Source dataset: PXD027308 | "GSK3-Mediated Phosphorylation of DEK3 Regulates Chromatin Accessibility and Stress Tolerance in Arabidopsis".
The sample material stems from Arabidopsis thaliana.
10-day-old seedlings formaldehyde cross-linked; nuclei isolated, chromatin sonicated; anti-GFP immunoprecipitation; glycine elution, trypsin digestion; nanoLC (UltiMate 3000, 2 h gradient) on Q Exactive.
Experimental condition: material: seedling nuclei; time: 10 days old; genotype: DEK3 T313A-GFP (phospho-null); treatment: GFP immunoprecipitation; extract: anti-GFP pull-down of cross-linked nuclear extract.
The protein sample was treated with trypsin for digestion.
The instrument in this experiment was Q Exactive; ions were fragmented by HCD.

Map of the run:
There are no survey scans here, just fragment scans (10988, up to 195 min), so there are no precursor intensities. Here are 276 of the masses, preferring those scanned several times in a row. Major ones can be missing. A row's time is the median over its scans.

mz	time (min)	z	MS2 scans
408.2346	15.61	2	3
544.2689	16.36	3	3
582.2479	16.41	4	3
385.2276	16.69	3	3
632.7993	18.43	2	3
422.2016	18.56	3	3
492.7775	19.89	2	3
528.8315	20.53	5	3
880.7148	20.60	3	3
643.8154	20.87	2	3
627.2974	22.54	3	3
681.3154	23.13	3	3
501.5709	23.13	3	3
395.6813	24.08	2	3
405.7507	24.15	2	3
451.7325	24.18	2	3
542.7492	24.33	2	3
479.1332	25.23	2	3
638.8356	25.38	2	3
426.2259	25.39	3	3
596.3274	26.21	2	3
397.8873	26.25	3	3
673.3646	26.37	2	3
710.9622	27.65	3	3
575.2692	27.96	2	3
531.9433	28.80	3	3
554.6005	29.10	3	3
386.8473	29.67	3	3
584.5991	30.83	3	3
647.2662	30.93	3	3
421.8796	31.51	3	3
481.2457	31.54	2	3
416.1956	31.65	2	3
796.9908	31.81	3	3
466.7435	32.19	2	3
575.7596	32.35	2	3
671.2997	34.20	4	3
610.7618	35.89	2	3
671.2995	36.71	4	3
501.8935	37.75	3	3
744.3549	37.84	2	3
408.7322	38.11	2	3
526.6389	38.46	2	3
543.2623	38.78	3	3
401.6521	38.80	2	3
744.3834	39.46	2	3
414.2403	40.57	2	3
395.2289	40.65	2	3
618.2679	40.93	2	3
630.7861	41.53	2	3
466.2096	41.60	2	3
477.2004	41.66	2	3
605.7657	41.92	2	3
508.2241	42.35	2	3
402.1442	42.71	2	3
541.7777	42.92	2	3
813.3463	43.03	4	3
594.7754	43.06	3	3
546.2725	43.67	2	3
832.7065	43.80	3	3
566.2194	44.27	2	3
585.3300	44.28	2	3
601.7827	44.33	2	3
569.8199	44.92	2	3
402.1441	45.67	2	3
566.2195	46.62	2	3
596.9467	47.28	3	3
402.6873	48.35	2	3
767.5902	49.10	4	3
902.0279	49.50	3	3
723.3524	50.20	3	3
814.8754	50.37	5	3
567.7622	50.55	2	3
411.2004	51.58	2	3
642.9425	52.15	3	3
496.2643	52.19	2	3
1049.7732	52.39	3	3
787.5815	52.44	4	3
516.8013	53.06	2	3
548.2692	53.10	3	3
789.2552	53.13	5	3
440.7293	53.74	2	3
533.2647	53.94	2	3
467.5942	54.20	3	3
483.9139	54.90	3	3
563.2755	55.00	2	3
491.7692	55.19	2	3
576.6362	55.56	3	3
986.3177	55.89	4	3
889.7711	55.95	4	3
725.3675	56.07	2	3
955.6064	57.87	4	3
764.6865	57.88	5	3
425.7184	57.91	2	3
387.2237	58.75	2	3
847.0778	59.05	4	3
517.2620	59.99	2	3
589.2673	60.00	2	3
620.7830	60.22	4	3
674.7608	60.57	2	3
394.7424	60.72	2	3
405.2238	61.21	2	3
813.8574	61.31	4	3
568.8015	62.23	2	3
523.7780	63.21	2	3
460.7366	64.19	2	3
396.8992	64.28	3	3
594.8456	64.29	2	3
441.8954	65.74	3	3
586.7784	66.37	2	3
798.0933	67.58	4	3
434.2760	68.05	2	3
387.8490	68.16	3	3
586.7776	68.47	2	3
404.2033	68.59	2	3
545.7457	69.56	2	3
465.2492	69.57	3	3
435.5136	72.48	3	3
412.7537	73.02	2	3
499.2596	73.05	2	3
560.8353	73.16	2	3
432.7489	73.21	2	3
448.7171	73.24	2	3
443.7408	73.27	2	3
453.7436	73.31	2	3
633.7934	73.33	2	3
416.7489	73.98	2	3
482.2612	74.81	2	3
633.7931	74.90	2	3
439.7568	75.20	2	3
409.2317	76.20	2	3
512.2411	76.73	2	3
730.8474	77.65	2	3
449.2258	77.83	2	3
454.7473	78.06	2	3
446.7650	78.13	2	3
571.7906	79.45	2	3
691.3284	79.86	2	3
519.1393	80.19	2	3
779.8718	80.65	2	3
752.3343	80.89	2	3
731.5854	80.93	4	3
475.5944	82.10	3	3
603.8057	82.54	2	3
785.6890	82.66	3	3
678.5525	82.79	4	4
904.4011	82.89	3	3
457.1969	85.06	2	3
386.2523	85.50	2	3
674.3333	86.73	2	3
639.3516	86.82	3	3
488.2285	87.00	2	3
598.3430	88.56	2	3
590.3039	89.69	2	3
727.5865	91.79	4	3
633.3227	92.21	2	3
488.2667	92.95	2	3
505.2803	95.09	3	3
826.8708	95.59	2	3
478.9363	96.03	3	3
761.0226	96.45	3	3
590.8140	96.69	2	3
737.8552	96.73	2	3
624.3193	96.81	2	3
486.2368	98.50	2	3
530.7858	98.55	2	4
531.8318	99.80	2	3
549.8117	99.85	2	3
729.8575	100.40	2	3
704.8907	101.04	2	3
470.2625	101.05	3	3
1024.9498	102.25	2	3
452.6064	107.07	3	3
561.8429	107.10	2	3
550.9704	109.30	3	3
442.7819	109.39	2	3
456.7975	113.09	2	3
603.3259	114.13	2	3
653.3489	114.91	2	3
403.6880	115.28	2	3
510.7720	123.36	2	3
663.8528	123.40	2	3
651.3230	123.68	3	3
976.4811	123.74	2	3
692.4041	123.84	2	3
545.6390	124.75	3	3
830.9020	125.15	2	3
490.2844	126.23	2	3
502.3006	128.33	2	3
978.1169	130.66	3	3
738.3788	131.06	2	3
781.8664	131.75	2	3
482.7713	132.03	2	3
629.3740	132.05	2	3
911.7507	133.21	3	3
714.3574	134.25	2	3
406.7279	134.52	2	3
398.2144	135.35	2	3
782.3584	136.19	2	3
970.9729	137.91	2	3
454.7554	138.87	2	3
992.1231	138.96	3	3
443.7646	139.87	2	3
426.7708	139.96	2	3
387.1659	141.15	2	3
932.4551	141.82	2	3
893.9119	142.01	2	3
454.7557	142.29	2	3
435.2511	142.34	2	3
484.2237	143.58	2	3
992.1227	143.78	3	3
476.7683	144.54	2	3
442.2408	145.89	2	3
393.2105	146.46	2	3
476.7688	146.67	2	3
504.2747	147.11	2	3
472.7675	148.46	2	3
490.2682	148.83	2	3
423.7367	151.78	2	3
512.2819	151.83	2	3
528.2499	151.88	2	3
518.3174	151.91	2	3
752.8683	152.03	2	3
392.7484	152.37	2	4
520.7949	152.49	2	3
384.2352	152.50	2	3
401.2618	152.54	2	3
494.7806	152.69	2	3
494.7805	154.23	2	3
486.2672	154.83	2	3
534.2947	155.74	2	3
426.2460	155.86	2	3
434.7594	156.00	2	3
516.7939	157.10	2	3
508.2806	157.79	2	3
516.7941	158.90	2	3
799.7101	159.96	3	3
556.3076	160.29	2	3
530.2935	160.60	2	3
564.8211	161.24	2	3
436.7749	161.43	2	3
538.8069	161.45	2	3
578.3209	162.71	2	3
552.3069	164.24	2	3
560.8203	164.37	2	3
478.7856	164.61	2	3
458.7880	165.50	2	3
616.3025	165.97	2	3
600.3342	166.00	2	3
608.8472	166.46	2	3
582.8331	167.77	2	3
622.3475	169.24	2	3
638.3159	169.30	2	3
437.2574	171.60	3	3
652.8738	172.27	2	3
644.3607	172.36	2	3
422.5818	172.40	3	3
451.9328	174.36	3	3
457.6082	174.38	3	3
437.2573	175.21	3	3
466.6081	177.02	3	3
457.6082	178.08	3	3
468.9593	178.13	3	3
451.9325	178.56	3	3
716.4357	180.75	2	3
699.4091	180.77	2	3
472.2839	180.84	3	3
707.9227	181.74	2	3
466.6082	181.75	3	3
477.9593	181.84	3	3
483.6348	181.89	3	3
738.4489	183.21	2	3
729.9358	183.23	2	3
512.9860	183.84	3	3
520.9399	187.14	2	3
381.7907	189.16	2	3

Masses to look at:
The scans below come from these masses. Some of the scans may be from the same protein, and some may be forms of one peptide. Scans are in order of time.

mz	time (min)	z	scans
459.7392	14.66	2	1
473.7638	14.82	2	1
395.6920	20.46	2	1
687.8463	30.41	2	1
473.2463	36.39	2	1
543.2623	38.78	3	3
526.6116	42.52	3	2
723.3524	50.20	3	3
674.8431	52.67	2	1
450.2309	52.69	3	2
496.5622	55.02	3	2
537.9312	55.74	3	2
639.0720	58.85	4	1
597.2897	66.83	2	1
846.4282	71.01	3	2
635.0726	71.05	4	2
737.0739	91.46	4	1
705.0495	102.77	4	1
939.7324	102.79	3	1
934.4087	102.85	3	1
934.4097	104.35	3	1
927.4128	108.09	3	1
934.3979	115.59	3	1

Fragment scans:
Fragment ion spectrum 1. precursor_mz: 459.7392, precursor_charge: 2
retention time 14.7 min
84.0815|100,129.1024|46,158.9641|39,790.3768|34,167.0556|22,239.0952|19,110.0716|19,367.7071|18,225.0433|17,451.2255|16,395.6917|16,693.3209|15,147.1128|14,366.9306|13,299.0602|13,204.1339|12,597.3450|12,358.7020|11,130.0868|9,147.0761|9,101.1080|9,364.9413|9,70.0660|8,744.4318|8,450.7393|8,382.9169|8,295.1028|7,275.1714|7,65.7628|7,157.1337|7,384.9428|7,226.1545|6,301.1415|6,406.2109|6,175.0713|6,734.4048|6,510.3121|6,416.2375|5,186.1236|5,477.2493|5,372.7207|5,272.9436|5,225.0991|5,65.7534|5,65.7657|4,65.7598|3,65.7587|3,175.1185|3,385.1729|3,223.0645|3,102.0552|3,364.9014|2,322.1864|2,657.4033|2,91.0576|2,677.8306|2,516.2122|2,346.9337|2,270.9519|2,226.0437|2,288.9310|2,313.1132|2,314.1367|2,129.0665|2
Assigned peaks:
147.1128: y1
204.1339: y2
275.1714: y3
406.2109: y4
477.2493: y5
693.3209: y7
790.3768: y8
395.6917: y8++
226.1545: b2
129.1024: y1-H2O
130.0868: y1-NH3
186.1236: y2-H2O
101.1080: a1
451.2255: prec-NH3++
314.1367: int(PSE)
385.1729: int(PSEA)
516.2122: int(PSEAM)
70.0660: imm P
84.0815: imm K-NH3
102.0552: imm E
Match: KPSEAMAGK
Posterior probability: 0.99

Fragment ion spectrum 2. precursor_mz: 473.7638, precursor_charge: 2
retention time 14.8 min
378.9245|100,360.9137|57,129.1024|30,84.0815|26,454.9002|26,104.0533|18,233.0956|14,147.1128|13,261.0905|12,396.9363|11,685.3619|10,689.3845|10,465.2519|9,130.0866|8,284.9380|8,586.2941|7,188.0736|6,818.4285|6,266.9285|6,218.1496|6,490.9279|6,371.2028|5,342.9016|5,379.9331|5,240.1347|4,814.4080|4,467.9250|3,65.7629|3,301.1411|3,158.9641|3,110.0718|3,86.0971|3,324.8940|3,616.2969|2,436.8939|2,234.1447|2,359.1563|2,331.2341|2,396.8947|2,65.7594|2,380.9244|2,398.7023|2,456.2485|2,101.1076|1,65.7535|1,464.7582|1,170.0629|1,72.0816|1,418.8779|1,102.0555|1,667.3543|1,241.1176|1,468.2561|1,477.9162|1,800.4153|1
Assigned peaks:
147.1128: y1
218.1496: y2
331.2341: y3
689.3845: y6
818.4285: y7
616.2969: b5
800.4153: b7
129.1024: y1-H2O
130.0866: y1-NH3
240.1347: b2-H2O
241.1176: b2-NH3
101.1076: a1
464.7582: prec-H2O++
465.2519: prec-NH3++
84.0815: imm K-NH3
86.0971: imm L/I
102.0555: imm E
Match: KETQELAK
Posterior probability: 0.85

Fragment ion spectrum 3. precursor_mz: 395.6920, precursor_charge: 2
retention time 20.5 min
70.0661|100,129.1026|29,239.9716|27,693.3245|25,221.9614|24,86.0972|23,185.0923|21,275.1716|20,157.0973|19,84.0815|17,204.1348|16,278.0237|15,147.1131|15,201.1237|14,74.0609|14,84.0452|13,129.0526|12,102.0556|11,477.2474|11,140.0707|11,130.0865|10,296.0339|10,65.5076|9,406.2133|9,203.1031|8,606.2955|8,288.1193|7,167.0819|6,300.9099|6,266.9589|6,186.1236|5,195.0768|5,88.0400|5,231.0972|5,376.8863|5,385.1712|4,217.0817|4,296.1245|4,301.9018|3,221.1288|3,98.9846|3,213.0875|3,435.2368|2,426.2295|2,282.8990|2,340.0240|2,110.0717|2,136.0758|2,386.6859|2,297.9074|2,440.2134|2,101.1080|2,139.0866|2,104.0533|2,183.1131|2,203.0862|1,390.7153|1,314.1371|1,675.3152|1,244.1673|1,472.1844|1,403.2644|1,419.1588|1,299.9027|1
Against scan 1, the neutral mass is about 128.09 Da lighter. Shared peaks include that scan's y1, y2, y3, y4, y5 and y7.
Assigned peaks:
147.1131: y1
204.1348: y2
275.1716: y3
406.2133: y4
477.2474: y5
606.2955: y6
693.3245: y7
185.0923: b2
314.1371: b3
385.1712: b4
129.1026: y1-H2O
130.0865: y1-NH3
186.1236: y2-H2O
675.3152: y7-H2O
167.0819: b2-H2O
296.1245: b3-H2O
157.0973: a2
386.6859: prec-H2O++
203.0862: int(AM)
217.0817: int(SE)
288.1193: int(SEA)
419.1588: int(SEAM)
70.0661: imm P
84.0452: imm E-H2O
84.0815: imm K-NH3
101.1080: imm K
102.0556: imm E
104.0533: imm M
Match: PSEAMAGK
Posterior probability: 0.99

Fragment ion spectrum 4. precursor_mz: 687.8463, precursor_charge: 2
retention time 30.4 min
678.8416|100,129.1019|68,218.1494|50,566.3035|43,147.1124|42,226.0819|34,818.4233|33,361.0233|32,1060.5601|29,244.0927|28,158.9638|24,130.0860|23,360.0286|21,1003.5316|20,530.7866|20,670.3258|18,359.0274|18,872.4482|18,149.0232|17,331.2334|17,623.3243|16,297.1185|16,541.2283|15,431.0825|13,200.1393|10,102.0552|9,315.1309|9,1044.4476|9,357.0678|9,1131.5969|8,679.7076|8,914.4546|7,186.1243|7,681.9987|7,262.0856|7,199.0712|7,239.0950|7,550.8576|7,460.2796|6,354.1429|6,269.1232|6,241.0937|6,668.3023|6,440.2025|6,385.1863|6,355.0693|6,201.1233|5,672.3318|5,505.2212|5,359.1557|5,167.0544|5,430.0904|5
Relative to scan 2, this peptide measures about 428.17 Da heavier. Shared peaks include scan 2's y1, y2, y3 and y7. Shifted by that mass: that scan's b5 to 1044.4476 (b10 here).
Assigned peaks:
147.1124: y1
218.1494: y2
331.2334: y3
460.2796: y4
818.4233: y7
1003.5316: y9
1060.5601: y10
530.7866: y10++
1131.5969: y11
566.3035: y11++
623.3243: y12++
244.0927: b2
315.1309: b3
1044.4476: b10
129.1019: y1-H2O
130.0860: y1-NH3
200.1393: y2-H2O
201.1233: y2-NH3
226.0819: b2-H2O
297.1185: b3-H2O
354.1429: b4-H2O
668.3023: b7-H2O
102.0552: a1
678.8416: prec-H2O++
186.1243: int(GK)
359.1557: int(ETQ)
Match: ENAGGKETQELAK
Posterior probability: 0.99

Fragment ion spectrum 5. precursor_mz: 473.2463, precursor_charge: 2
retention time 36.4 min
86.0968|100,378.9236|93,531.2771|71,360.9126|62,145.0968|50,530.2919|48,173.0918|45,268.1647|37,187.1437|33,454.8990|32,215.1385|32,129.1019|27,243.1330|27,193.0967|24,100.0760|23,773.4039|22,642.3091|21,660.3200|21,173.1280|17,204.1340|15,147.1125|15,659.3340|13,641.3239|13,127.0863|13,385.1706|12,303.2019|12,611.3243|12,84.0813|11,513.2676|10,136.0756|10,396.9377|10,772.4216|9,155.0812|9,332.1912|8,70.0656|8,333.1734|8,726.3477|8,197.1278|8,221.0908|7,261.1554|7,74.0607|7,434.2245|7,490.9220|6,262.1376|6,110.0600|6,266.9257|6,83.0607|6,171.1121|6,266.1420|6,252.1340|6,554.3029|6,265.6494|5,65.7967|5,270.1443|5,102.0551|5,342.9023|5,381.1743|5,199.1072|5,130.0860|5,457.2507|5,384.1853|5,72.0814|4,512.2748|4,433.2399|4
Assigned peaks:
147.1125: y1
262.1376: y2
333.1734: y3
434.2245: y4
531.2771: y5
266.1420: y5++
660.3200: y6
773.4039: y7
173.0918: b2
512.2748: b5
129.1019: y1-H2O
130.0860: y1-NH3
513.2676: y5-H2O
642.3091: y6-H2O
155.0812: b2-H2O
268.1647: b3-H2O
145.0968: a2
252.1340: int(PTA-H2O)
270.1443: int(PTA)
385.1706: int(PTAN(deam))
70.0656: imm P
74.0607: imm T
84.0813: imm K-NH3
86.0968: imm L/I
102.0551: imm E
Match: ATIEPTAN(deam)K
Posterior probability: 0.85

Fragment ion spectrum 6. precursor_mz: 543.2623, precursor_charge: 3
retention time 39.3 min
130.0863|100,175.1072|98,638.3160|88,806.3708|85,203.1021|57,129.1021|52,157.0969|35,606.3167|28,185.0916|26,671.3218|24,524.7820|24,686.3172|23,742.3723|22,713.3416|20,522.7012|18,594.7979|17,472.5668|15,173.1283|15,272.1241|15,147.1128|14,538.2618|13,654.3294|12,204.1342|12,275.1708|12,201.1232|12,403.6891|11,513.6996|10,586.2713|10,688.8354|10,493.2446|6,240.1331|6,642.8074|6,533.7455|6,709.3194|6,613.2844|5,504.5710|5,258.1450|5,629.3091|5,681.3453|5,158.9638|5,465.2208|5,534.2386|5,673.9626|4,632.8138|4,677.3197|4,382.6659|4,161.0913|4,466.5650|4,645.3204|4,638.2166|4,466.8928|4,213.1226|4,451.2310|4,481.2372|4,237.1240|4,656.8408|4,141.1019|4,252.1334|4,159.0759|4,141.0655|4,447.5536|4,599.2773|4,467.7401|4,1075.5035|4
Assigned peaks:
147.1128: y1
204.1342: y2
275.1708: y3
493.2446: y5
709.3194: y7
806.3708: y8
403.6891: y8++
613.2844: y10++
713.3416: y12++
203.1021: b2
129.1021: y1-H2O
130.0863: y1-NH3
258.1450: y3-NH3
645.3204: y7-CH4SO
742.3723: y8-CH4SO
681.3453: y12-CH4SO++
185.0916: b2-H2O
272.1241: b3-H2O
451.2310: b7-H2O++
175.1072: a2
173.1283: int(SL-CO)
201.1232: int(SL)
Match: TTSLEK(hex)PSEAM(ox)AGK
Posterior probability: 0.40

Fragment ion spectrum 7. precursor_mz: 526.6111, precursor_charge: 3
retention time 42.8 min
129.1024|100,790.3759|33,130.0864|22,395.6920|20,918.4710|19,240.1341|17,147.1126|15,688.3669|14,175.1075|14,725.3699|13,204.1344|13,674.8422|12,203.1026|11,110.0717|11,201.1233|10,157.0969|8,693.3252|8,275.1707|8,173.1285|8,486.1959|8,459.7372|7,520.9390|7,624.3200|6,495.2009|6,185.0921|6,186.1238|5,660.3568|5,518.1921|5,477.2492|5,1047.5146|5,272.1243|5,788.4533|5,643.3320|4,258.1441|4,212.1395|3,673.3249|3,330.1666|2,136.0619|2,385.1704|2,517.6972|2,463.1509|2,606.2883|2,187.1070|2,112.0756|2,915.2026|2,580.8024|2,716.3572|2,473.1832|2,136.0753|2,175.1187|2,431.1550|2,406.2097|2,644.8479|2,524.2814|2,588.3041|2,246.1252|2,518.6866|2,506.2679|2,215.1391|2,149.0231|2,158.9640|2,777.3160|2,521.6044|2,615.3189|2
Relative to scan 1, the neutral mass is about 659.35 Da heavier. Recurring here: that scan's y1, y2, y3, y4, y5, y7, y8 and y8++.
Assigned peaks:
147.1126: y1
204.1344: y2
275.1707: y3
406.2097: y4
477.2492: y5
606.2883: y6
693.3252: y7
790.3759: y8
395.6920: y8++
918.4710: y9
459.7372: y9++
1047.5146: y10
580.8024: y11++
624.3200: y12++
674.8422: y13++
725.3699: y14++
660.3568: b6
788.4533: b7
716.3572: b14++
129.1024: y1-H2O
130.0864: y1-NH3
186.1238: y2-H2O
187.1070: y2-NH3
258.1441: y3-NH3
615.3189: y12-H2O++
212.1395: b2-H2O
157.0969: b3-H2O++
643.3320: b6-NH3
520.9390: prec-NH3+++
173.1285: int(SL-CO)
175.1075: int(TT-CO)
185.0921: int(PS)
201.1233: int(SL)
203.1026: int(TT)
330.1666: int(SLE)
385.1704: int(PSEA)
Match: KTTSLEKPSEAMAGK
Posterior probability: 0.99

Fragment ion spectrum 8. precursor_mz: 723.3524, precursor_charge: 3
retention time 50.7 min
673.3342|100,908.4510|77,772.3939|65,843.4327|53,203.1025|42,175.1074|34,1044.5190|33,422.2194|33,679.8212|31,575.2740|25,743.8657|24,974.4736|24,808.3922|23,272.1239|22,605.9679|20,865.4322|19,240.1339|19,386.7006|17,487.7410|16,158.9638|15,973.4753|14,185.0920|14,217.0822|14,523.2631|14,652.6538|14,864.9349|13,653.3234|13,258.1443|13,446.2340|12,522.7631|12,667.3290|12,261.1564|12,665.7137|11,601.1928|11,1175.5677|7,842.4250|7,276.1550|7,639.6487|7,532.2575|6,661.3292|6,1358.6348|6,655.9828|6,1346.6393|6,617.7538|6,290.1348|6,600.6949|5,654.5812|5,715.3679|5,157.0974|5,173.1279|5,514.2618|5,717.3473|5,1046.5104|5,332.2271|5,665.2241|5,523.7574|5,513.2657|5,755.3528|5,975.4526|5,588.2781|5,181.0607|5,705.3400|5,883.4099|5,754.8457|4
Assigned peaks:
261.1564: y3
446.2340: y5
575.2740: y6
865.4322: y7
754.8457: y14++
883.4099: y16++
655.9828: y18+++
203.1025: b2
290.1348: b3
532.2575: b5
973.4753: b9
1044.5190: b10
522.7631: b10++
1175.5677: b11
588.2781: b11++
974.4736: y18-H2O++
185.0920: b2-H2O
272.1239: b3-H2O
175.1074: a2
717.3473: prec-H2O+++
523.2631: b10++ iso1
755.3528: y14++ iso1
Match: TTSLEKPSEAMAGK(hex)ENAGGK
Posterior probability: 0.90

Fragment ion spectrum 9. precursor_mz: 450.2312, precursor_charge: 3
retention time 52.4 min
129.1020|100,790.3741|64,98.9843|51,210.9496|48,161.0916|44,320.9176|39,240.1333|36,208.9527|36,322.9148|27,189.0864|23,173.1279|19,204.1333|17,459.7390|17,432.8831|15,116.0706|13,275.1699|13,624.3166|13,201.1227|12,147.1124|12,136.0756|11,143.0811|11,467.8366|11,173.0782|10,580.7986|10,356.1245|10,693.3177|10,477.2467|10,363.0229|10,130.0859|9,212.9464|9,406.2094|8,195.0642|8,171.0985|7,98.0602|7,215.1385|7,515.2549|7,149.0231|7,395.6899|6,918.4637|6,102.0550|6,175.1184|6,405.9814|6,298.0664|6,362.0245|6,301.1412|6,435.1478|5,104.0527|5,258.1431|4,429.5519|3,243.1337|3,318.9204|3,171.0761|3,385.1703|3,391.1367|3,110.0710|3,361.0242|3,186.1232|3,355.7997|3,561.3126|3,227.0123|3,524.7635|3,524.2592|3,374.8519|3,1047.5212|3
Against scan 7, the neutral mass is about 229.14 Da lighter. Shared peaks include that scan's y5, y7, y8, y8++, y9, y9++, y11++ and y12++.
Assigned peaks:
147.1124: y1
204.1333: y2
275.1699: y3
406.2094: y4
477.2467: y5
693.3177: y7
790.3741: y8
395.6899: y8++
918.4637: y9
459.7390: y9++
524.2592: y10++
580.7986: y11++
624.3166: y12++
189.0864: b2
129.1020: y1-H2O
130.0859: y1-NH3
186.1232: y2-H2O
258.1431: y3-NH3
515.2549: y10-H2O++
171.0761: b2-H2O
161.0916: a2
385.1703: int(PSEA)
102.0550: imm E
104.0527: imm M
524.7635: y10++ iso1
Match: TSLEKPSEAMAGK
Posterior probability: 0.99

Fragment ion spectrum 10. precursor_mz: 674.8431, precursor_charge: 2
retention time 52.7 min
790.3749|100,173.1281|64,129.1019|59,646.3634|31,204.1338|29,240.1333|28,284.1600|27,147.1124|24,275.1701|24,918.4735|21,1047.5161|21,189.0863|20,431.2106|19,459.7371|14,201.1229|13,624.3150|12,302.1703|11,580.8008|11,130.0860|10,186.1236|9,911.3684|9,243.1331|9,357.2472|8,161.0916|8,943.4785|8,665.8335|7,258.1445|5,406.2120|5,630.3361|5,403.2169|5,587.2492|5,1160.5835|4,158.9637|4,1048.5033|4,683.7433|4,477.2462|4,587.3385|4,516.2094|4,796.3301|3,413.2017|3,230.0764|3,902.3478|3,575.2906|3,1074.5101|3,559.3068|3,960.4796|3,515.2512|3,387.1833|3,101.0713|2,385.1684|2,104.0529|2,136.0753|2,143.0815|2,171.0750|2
The same neutral mass as scan 9, at another charge and at about the same time. Shared peaks include that scan's y3, y4, y5, y8, y9, y9++, y11++ and y12++.
Assigned peaks:
147.1124: y1
204.1338: y2
275.1701: y3
406.2120: y4
477.2462: y5
790.3749: y8
918.4735: y9
459.7371: y9++
1047.5161: y10
1160.5835: y11
580.8008: y11++
624.3150: y12++
189.0863: b2
302.1703: b3
431.2106: b4
559.3068: b5
943.4785: b9
1074.5101: b10
129.1019: y1-H2O
130.0860: y1-NH3
186.1236: y2-H2O
258.1445: y3-NH3
515.2512: y10-H2O++
171.0750: b2-H2O
284.1600: b3-H2O
413.2017: b4-H2O
161.0916: a2
403.2169: a4
665.8335: prec-H2O++
173.1281: int(SL-CO)
201.1229: int(SL)
243.1331: int(LE)
385.1684: int(PSEA)
516.2094: int(PSEAM)
587.2492: int(PSEAMA)
104.0529: imm M
Match: TSLEKPSEAMAGK
Posterior probability: 0.99

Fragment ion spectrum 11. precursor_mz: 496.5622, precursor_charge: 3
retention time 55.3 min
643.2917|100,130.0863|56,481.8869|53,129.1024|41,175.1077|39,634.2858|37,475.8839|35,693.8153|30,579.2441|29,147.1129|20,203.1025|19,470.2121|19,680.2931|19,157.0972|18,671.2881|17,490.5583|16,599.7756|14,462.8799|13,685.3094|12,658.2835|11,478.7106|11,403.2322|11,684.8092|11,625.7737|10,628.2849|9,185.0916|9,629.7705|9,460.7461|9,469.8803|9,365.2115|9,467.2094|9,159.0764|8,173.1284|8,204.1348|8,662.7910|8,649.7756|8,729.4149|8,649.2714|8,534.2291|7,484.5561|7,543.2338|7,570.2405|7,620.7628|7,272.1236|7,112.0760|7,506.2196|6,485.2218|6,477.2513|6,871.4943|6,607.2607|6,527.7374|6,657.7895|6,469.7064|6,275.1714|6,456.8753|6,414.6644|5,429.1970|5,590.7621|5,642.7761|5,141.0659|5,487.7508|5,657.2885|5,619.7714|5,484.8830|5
Compared with scan 7, the neutral mass is about 90.15 Da lighter. The peaks in common include that scan's y1, y2, y3 and y5. Moved by the same mass, divided by the ion's charge: that scan's b14++ to 671.2881 (b13++ here), y9++ to 414.6644 (y8++ here).
Assigned peaks:
147.1129: y1
204.1348: y2
275.1714: y3
477.2513: y5
414.6644: y8++
478.7106: y9++
543.2338: y10++
599.7756: y11++
643.2917: y12++
429.1970: y12+++
693.8153: y13++
462.8799: y13+++
203.1025: b2
506.2196: b9++
607.2607: b11++
642.7761: b12++
671.2881: b13++
129.1024: y1-H2O
130.0863: y1-NH3
469.7064: y9-H2O++
534.2291: y10-H2O++
634.2858: y12-H2O++
684.8092: y13-H2O++
685.3094: y13-NH3++
185.0916: b2-H2O
272.1236: b3-H2O
175.1077: a2
490.5583: prec-H2O+++
Match: TTSLEKPSEAMAGK and a calcium ion in place of two protons (+37.947 Da), position not fixed by the fragments
Posterior probability: 0.90

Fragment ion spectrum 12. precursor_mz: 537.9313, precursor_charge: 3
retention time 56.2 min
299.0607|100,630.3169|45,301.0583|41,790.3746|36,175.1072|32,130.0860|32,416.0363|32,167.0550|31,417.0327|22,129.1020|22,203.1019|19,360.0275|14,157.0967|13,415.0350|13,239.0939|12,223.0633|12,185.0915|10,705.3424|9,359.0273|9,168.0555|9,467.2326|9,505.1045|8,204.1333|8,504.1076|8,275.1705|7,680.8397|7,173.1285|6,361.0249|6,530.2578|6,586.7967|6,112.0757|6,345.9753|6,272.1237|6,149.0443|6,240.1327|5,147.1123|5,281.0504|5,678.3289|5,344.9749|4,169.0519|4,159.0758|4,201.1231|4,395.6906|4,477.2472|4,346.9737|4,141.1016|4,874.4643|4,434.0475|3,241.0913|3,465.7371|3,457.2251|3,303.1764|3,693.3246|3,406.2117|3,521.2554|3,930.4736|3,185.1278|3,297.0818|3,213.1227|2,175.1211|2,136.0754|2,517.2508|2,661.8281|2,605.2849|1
Relative to scan 7, the neutral mass is about 33.96 Da heavier. The peaks in common include scan 7's y1, y2, y3, y4, y5, y7, y8 and y8++.
Assigned peaks:
147.1123: y1
204.1333: y2
275.1705: y3
406.2117: y4
477.2472: y5
693.3246: y7
790.3746: y8
395.6906: y8++
605.2849: y10++
661.8281: y11++
705.3424: y12++
203.1019: b2
129.1020: y1-H2O
130.0860: y1-NH3
185.0915: b2-H2O
272.1237: b3-H2O
175.1072: a2
517.2508: int(EK(hex)P)
Match: TTSLEK(hex)PSEAMAGK
Posterior probability: 0.50

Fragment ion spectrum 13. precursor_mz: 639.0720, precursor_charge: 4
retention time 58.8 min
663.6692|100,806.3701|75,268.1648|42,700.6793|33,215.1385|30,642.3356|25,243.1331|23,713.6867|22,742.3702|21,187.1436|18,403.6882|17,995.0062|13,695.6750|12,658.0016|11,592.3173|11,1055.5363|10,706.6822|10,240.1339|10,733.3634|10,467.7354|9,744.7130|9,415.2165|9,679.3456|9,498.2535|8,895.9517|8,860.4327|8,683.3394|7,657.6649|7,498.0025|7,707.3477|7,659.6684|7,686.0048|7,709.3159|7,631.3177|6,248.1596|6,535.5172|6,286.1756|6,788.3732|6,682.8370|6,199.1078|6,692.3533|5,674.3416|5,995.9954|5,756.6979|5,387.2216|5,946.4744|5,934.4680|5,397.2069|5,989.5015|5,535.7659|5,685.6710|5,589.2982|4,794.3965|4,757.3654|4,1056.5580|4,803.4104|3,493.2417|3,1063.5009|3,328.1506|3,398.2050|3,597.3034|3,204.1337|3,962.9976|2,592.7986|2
Assigned peaks:
204.1337: y2
493.2417: y5
709.3159: y7
806.3701: y8
403.6882: y8++
934.4680: y9
467.7354: y9++
1063.5009: y10
682.8370: y13++
733.3634: y14++
713.6867: y19+++
756.6979: y20+++
794.3965: y21+++
286.1756: b3
415.2165: b4
742.3702: y8-CH4SO
268.1648: b3-H2O
397.2069: b4-H2O
535.7659: b9-H2O++
387.2216: a4
328.1506: int(EPT)
683.3394: y13++ iso1
Match: ATIEPTANK(hex)TTSLEKPSEAM(ox)AGK
Posterior probability: 0.75

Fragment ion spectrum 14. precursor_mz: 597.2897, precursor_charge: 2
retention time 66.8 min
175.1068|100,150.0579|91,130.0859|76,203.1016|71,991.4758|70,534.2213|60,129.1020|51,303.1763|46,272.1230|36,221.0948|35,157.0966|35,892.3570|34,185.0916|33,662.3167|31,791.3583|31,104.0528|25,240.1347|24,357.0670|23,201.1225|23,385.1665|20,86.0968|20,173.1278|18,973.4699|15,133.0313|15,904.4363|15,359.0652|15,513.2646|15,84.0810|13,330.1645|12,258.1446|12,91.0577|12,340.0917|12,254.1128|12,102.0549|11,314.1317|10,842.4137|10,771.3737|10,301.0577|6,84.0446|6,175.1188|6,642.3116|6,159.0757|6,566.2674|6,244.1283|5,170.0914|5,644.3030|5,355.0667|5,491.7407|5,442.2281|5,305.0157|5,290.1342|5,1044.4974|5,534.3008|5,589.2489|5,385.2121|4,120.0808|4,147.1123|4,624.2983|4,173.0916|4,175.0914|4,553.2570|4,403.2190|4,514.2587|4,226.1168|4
Assigned peaks:
150.0579: y1
221.0948: y2
534.2213: y5
662.3167: y6
791.3583: y7
904.4363: y8
991.4758: y9
203.1016: b2
290.1342: b3
403.2190: b4
644.3030: y6-H2O
185.0916: b2-H2O
272.1230: b3-H2O
175.1068: a2
173.1278: int(SL-CO)
201.1225: int(SL)
240.1347: int(EK-H2O)
258.1446: int(EK)
314.1317: int(PSE)
330.1645: int(SLE)
442.2281: int(EKPS)
84.0446: imm E-H2O
84.0810: imm K-NH3
86.0968: imm L/I
102.0549: imm E
104.0528: imm M
Match: TTSLEKPSEAM
Posterior probability: 0.99

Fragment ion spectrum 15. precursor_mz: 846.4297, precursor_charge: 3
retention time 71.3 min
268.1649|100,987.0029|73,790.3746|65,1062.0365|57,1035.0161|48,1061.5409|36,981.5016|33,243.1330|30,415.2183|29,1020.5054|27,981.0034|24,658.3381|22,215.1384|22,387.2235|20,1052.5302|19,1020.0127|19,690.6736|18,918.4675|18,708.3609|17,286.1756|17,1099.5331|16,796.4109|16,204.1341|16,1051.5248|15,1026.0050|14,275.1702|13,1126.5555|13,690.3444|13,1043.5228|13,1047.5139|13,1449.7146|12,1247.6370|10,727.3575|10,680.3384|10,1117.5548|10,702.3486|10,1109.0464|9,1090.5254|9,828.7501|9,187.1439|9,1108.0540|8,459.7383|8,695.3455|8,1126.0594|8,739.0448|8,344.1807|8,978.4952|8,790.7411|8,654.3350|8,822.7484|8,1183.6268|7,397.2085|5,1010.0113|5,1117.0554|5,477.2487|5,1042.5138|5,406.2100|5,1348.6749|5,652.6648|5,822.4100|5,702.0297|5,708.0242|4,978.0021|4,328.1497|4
Compared with scan 7, the neutral mass is about 959.46 Da heavier. The peaks in common include that scan's y2, y3, y4, y5, y8, y9, y9++ and y10.
Assigned peaks:
204.1341: y2
275.1702: y3
406.2100: y4
477.2487: y5
790.3746: y8
918.4675: y9
459.7383: y9++
1047.5139: y10
1247.6370: y12
1348.6749: y13
1449.7146: y14
1062.0365: y19++
1126.5555: y20++
822.7484: y22+++
286.1756: b3
415.2183: b4
1117.5548: y20-H2O++
268.1649: b3-H2O
397.2085: b4-H2O
680.3384: b12-H2O++
387.2235: a4
328.1497: int(EPT)
344.1807: int(TIE)
Match: ATIEPTANK(hex)TTSLEKPSEAMAGK
Posterior probability: 0.80

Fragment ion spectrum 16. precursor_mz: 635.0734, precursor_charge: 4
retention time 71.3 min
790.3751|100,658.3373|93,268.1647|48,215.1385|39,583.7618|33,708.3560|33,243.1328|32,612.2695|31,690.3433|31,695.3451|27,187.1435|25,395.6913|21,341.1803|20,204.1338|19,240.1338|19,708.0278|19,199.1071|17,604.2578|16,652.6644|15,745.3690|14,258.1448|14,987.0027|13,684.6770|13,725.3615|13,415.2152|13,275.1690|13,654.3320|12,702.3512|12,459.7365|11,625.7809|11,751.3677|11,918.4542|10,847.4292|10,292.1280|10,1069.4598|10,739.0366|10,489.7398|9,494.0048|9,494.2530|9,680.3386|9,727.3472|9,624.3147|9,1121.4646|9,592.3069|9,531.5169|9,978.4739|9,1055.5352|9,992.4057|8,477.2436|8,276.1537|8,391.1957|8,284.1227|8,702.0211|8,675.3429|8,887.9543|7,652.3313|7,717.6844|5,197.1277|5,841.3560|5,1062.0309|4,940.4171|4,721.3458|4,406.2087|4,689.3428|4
Against scan 7, this peptide measures about 959.45 Da heavier. The peaks in common include that scan's y4, y5, y8, y8++, y9, y9++, y12++ and y14++.
Assigned peaks:
204.1338: y2
275.1690: y3
406.2087: y4
477.2436: y5
790.3751: y8
395.6913: y8++
918.4542: y9
459.7365: y9++
624.3147: y12++
725.3615: y14++
1062.0309: y19++
708.3560: y19+++
751.3677: y20+++
415.2152: b4
689.3428: b12++
258.1448: y3-NH3
268.1647: b3-H2O
494.2530: b5-H2O
680.3386: b12-H2O++
Match: ATIEPTANK(hex)TTSLEKPSEAMAGK
Posterior probability: 0.80

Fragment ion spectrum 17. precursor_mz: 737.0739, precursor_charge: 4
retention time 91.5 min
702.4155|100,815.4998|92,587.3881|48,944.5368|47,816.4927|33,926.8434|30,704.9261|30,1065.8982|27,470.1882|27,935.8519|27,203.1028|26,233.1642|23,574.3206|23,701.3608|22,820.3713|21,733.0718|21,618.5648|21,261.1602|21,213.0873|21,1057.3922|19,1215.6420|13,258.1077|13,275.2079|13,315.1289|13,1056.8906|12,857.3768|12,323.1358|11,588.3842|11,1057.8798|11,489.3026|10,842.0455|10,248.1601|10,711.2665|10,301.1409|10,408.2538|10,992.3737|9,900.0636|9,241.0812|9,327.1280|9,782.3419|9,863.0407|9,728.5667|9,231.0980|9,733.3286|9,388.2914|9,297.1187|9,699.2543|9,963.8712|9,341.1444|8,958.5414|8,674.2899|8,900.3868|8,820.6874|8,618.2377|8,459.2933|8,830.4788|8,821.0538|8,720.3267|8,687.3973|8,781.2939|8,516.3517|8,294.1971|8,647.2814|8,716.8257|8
Assigned peaks:
275.2079: y2
388.2914: y3
516.3517: y4
587.3881: y5
294.1971: y5++
702.4155: y6
815.4998: y7
408.2538: y7++
944.5368: y8
701.3608: y12++
820.3713: y14++
782.3419: y20+++
863.0407: y22+++
231.0980: b2
935.8519: b16++
1065.8982: b18++
213.0873: b2-H2O
341.1444: b3-H2O
470.1882: b4-H2O
926.8434: b16-H2O++
992.3737: b17-H2O++
1056.8906: b18-H2O++
203.1028: a2
258.1077: int(QE)
315.1289: int(DAQ)
327.1280: int(PDN)
1057.3922: b18-H2O++ iso1
Match: ETQELAKDEDM(ox)AEPDNMEIDAQIKK and a calcium ion in place of two protons (+37.947 Da), position not fixed by the fragments
Posterior probability: 0.90

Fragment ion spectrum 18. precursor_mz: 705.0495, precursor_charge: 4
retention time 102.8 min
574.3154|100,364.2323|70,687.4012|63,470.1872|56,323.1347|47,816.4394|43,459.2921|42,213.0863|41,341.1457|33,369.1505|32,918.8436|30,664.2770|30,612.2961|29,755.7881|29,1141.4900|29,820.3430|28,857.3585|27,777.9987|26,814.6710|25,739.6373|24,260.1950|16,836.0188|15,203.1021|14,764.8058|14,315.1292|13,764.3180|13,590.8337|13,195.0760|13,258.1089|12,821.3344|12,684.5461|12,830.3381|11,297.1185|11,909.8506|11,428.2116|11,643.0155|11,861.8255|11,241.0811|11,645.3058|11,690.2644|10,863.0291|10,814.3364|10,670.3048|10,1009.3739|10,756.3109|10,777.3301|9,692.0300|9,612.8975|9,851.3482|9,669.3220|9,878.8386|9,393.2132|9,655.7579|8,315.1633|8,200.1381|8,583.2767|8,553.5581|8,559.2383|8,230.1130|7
Relative to scan 17, this peptide measures about 128.10 Da lighter. Shifted by that mass: scan 17's y3 to 260.1950 (y2 here), y5 to 459.2921 (y4 here), y6 to 574.3154 (y5 here), y7 to 687.4012 (y6 here), y8 to 816.4394 (y7 here).
Assigned peaks:
260.1950: y2
459.2921: y4
574.3154: y5
687.4012: y6
816.4394: y7
645.3058: y11++
764.3180: y13++
1009.3739: y17++
739.6373: y19+++
777.3301: y20+++
820.3430: y21+++
863.0291: y22+++
821.3344: y14-NH3++
878.8386: y15-NH3++
213.0863: b2-H2O
341.1457: b3-H2O
470.1872: b4-H2O
583.2767: b5-H2O
1141.4900: b10-H2O
755.7881: b13-H2O++
861.8255: b15-H2O++
918.8436: b16-H2O++
203.1021: a2
200.1381: int(AK)
230.1130: int(TQ)
258.1089: int(QE)
315.1292: int(DAQ)
315.1633: int(AKD)
428.2116: int(IDAQ)
Match: ETQELAKDEDMAEPDNM(ox)EIDAQIK and a calcium ion in place of two protons (+37.947 Da), position not fixed by the fragments
Posterior probability: 0.80
Other possibilities: ETQELAKDEDMAEP(ox)DNMEIDAQIK + a calcium ion in place of two protons (+37.947 Da) (site open) [0.05]
Same sequence; the site is what is uncertain.

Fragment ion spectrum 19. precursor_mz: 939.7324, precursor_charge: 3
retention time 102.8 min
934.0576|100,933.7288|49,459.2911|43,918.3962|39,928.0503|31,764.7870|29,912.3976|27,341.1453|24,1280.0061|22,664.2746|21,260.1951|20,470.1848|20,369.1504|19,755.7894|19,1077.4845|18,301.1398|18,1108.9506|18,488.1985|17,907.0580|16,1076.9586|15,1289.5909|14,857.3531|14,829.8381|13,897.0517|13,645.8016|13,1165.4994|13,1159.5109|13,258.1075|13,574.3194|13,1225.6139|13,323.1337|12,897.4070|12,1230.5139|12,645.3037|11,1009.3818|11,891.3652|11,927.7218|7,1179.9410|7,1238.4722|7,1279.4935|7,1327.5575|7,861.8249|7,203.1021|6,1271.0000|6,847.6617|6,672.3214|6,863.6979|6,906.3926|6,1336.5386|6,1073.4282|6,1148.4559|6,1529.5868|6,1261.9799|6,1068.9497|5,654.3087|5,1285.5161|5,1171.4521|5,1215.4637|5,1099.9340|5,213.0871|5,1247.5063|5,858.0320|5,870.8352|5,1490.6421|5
Assigned peaks:
260.1951: y2
459.2911: y4
574.3194: y5
1230.5139: y10
1327.5575: y11
664.2746: y11++
829.8381: y14++
1009.3818: y17++
1073.4282: y18++
1108.9506: y19++
1165.4994: y20++
488.1985: b4
672.3214: b6
1159.5109: b10
1490.6421: b13
1179.9410: b20++
1215.4637: b21++
1279.4935: b22++
1076.9586: y19-CH4SO++
1099.9340: y19-H2O++
1285.5161: y22-NH3++
213.0871: b2-H2O
341.1453: b3-H2O
470.1848: b4-H2O
654.3087: b6-H2O
1171.4521: b20-NH3++
1271.0000: b22-NH3++
203.1021: a2
918.3962: prec-CH4SO+++
933.7288: prec-H2O+++
934.0576: prec-NH3+++
258.1075: int(QE)
Match: ETQELAKDEDMAEPDNM(ox)EIDAQIK and a potassium ion in place of a proton (+37.956 Da), position not fixed by the fragments
Posterior probability: 0.40

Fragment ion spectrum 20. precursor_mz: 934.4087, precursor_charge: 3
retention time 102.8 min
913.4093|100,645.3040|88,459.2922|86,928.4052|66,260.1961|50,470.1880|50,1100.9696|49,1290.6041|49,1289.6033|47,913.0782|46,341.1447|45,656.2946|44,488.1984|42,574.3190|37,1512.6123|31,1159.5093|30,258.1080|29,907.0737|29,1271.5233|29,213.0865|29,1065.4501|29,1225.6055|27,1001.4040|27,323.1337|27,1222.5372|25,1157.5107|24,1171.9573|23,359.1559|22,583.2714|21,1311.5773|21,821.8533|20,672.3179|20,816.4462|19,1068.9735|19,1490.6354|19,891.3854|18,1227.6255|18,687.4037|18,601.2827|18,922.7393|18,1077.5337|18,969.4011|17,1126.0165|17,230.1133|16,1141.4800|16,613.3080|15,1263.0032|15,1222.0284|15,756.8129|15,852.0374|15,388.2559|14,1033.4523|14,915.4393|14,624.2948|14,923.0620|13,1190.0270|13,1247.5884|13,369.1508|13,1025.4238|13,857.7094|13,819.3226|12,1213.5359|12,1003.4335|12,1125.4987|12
Assigned peaks:
260.1961: y2
388.2559: y3
459.2922: y4
574.3190: y5
687.4037: y6
816.4462: y7
1289.6033: y11
645.3040: y11++
821.8533: y14++
1001.4040: y17++
1065.4501: y18++
1100.9696: y19++
1157.5107: y20++
1222.0284: y21++
857.7094: y22+++
359.1559: b3
488.1984: b4
601.2827: b5
672.3179: b6
915.4393: b8
1159.5093: b10
1512.6123: b13
756.8129: b13++
1171.9573: b20++
1271.5233: b22++
1225.6055: y11-CH4SO
613.3080: y11-CH4SO++
969.4011: y17-CH4SO++
1033.4523: y18-CH4SO++
1068.9735: y19-CH4SO++
1190.0270: y21-CH4SO++
213.0865: b2-H2O
341.1447: b3-H2O
470.1880: b4-H2O
583.2714: b5-H2O
1263.0032: b22-NH3++
913.0782: prec-CH4SO+++
928.4052: prec-H2O+++
230.1133: int(TQ)
258.1080: int(QE)
913.4093: prec-CH4SO+++ iso1
1222.5372: y21++ iso1
1290.6041: y11 iso1
Match: ETQELAKDEDMAEPDNM(ox)EIDAQIK + a sodium ion in place of a proton (+21.982 Da) (site open)
Posterior probability: 0.90

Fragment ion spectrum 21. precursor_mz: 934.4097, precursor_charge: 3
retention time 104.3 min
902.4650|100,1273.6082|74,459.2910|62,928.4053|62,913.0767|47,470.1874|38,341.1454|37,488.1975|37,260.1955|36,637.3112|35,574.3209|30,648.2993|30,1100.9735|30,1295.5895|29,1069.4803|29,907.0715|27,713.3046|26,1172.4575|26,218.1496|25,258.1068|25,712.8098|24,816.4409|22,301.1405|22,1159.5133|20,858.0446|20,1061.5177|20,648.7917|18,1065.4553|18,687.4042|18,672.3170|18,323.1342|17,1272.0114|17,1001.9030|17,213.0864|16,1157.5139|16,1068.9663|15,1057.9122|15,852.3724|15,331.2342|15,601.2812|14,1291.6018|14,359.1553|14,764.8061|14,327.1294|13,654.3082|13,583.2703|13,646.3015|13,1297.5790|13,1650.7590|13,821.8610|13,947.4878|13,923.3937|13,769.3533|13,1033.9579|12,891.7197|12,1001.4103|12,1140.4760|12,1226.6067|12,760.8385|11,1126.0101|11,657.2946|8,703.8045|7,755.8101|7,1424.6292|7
The same precursor as scan 20, but 2 min later. A modification may sit on another residue here, which would move the fragments between the two sites. Shared peaks include that scan's y5, y6, y7, y14++, y17++, y18++, y19++ and y20++.
Assigned peaks:
260.1955: y2
459.2910: y4
574.3209: y5
687.4042: y6
816.4409: y7
947.4878: y8
1061.5177: y9
1273.6082: y11
637.3112: y11++
1424.6292: y12
712.8098: y12++
821.8610: y14++
1001.4103: y17++
1065.4553: y18++
1100.9735: y19++
1157.5139: y20++
359.1553: b3
488.1975: b4
601.2812: b5
672.3170: b6
1159.5133: b10
764.8061: b13++
1057.9122: b18++
703.8045: y12-H2O++
1068.9663: y19-CH4SO++
213.0864: b2-H2O
341.1454: b3-H2O
470.1874: b4-H2O
583.2703: b5-H2O
654.3082: b6-H2O
755.8101: b13-H2O++
913.0767: prec-CH4SO+++
928.4053: prec-H2O+++
258.1068: int(QE)
327.1294: int(PDN)
1001.9030: y17++ iso1
Match: ETQELAKDEDM(ox)AEPDNMEIDAQIK and a sodium ion in place of a proton (+21.982 Da), position not fixed by the fragments
Posterior probability: 0.90

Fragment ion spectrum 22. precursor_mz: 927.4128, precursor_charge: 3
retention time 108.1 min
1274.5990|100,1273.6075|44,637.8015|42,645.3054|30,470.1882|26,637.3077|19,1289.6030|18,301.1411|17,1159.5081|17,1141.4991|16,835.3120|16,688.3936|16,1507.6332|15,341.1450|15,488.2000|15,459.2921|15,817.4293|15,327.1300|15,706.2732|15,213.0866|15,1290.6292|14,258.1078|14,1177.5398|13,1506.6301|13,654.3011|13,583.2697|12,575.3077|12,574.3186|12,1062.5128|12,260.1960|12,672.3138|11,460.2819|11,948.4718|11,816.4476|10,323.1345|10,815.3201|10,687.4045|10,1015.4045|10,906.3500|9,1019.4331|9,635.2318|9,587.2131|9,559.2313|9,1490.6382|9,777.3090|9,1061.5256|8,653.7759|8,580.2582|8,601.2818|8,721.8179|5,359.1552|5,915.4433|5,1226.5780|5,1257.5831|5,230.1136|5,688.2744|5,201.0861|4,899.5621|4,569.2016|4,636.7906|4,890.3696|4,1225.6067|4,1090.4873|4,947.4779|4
Assigned peaks:
260.1960: y2
460.2819: y4
575.3077: y5
688.3936: y6
817.4293: y7
948.4718: y8
1062.5128: y9
1177.5398: y10
1274.5990: y11
637.8015: y11++
1090.4873: y19++
359.1552: b3
488.2000: b4
601.2818: b5
672.3138: b6
915.4433: b8
1159.5081: b10
580.2582: b10++
653.7759: b11++
1506.6301: b13
1257.5831: y11-NH3
213.0866: b2-H2O
341.1450: b3-H2O
470.1882: b4-H2O
583.2697: b5-H2O
654.3011: b6-H2O
1141.4991: b10-H2O
201.0861: int(AE)
230.1136: int(TQ)
258.1078: int(QE)
327.1300: int(PDN)
587.2131: int(PDNME)
1507.6332: b13 iso1
Match: ETQELAKDEDM(ox)AEPDNMEIDAQ(deam)IK
Posterior probability: 0.30
Other possibilities: ETQELAKDEDM(ox)AEPDN(deam)MEIDAQIK [0.30]; ETQELAKDEDM(ox)AEPDNMEIDAQIK via the M+1 peak [0.10]

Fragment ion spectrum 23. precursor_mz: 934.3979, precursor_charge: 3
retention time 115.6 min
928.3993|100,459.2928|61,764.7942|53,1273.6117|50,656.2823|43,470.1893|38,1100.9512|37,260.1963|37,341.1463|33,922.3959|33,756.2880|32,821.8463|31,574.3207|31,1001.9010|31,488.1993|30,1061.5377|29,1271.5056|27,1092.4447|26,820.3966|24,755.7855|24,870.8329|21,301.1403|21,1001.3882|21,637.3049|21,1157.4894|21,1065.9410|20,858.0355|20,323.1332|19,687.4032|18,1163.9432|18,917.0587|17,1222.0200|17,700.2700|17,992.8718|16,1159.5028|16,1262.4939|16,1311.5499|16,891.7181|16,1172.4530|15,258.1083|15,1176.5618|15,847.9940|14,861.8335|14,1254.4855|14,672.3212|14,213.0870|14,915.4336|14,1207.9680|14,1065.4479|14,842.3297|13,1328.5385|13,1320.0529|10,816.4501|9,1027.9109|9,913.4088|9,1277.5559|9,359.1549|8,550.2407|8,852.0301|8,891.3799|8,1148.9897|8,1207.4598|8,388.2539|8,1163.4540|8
Same precursor as scan 20, but 13 min later. A modification may sit on another residue here, which would move the fragments between the two sites. The peaks in common include scan 20's y6, y7, y14++, y17++, y18++, y19++, y20++ and y21++.
Assigned peaks:
260.1963: y2
388.2539: y3
459.2928: y4
574.3207: y5
687.4032: y6
816.4501: y7
1061.5377: y9
1176.5618: y10
1273.6117: y11
637.3049: y11++
821.8463: y14++
1001.3882: y17++
1065.4479: y18++
1100.9512: y19++
1157.4894: y20++
1222.0200: y21++
891.3799: y23+++
359.1549: b3
488.1993: b4
672.3212: b6
915.4336: b8
1159.5028: b10
764.7942: b13++
870.8329: b15++
1207.4598: b21++
1271.5056: b22++
992.8718: y17-NH3++
1092.4447: y19-NH3++
1148.9897: y20-NH3++
1277.5559: y22-NH3++
213.0870: b2-H2O
341.1463: b3-H2O
470.1893: b4-H2O
755.7855: b13-H2O++
756.2880: b13-NH3++
861.8335: b15-H2O++
1163.4540: b20-NH3++
1262.4939: b22-H2O++
928.3993: prec-H2O+++
258.1083: int(QE)
891.7181: y23+++ iso1
1065.9410: y18++ iso1
1207.9680: b21++ iso1
Match: ETQELAKDEDMAEPDNMEIDAQIK + a calcium ion in place of two protons (+37.947 Da) (site open)
Posterior probability: 0.90

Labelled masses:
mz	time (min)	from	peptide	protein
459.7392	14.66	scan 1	KPSEAMAGK	DEK3
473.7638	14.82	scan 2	KETQELAK	DEK3
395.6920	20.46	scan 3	PSEAMAGK	DEK3
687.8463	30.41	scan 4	ENAGGKETQELAK	DEK3
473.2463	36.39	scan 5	ATIEPTAN(deam)K	DEK3
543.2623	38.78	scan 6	TTSLEK(hex)PSEAM(ox)AGK (only a guess)	DEK3, if the peptide is right
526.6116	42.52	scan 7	KTTSLEKPSEAMAGK	DEK3
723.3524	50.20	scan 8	TTSLEKPSEAMAGK(hex)ENAGGK	DEK3
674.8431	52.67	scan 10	TSLEKPSEAMAGK	DEK3
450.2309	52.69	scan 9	TSLEKPSEAMAGK	DEK3
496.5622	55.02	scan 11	TTSLEKPSEAMAGK with a calcium ion in place of two protons (+37.947 Da); the site is not settled	DEK3
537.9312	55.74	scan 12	TTSLEK(hex)PSEAMAGK (uncertain)	DEK3, if the peptide is right
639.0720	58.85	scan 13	ATIEPTANK(hex)TTSLEKPSEAM(ox)AGK (uncertain)	DEK3, if the peptide is right
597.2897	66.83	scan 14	TTSLEKPSEAM	DEK3
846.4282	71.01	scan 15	ATIEPTANK(hex)TTSLEKPSEAMAGK (uncertain)	DEK3, if the peptide is right
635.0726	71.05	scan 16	ATIEPTANK(hex)TTSLEKPSEAMAGK (uncertain)	DEK3, if the peptide is right
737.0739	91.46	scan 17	ETQELAKDEDM(ox)AEPDNMEIDAQIKK with a calcium ion in place of two protons (+37.947 Da); the site is not settled	DEK3
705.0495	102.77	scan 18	ETQELAKDEDMAEPDNM(ox)EIDAQIK with a calcium ion in place of two protons (+37.947 Da); the site is not settled (site uncertain)	DEK3
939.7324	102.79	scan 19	ETQELAKDEDMAEPDNM(ox)EIDAQIK + a potassium ion in place of a proton (+37.956 Da) (site open) (only a guess)	DEK3, if the peptide is right
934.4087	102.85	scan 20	ETQELAKDEDMAEPDNM(ox)EIDAQIK + a sodium ion in place of a proton (+21.982 Da) (site open)	DEK3
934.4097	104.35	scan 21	ETQELAKDEDM(ox)AEPDNMEIDAQIK plus a sodium ion in place of a proton (+21.982 Da), site not determined	DEK3
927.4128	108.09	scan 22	ETQELAKDEDM(ox)AEPDNMEIDAQ(deam)IK (only a guess)	DEK3, if the peptide is right
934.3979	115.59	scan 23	ETQELAKDEDMAEPDNMEIDAQIK with a calcium ion in place of two protons (+37.947 Da) (unlocalised)	DEK3

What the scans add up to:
- Scans 1, 2, 3, 4, 5, 7, 8, 9, 10, 11, 14, 17, 18, 20, 21 and 23: 12 peptides of DEK domain-containing chromatin-associated protein 3 (DEK3, Q9SUA1). These scans cover residues 7-60 of its 763 residues. Scans 6, 12, 13, 15, 16, 19 and 22 may belong here too.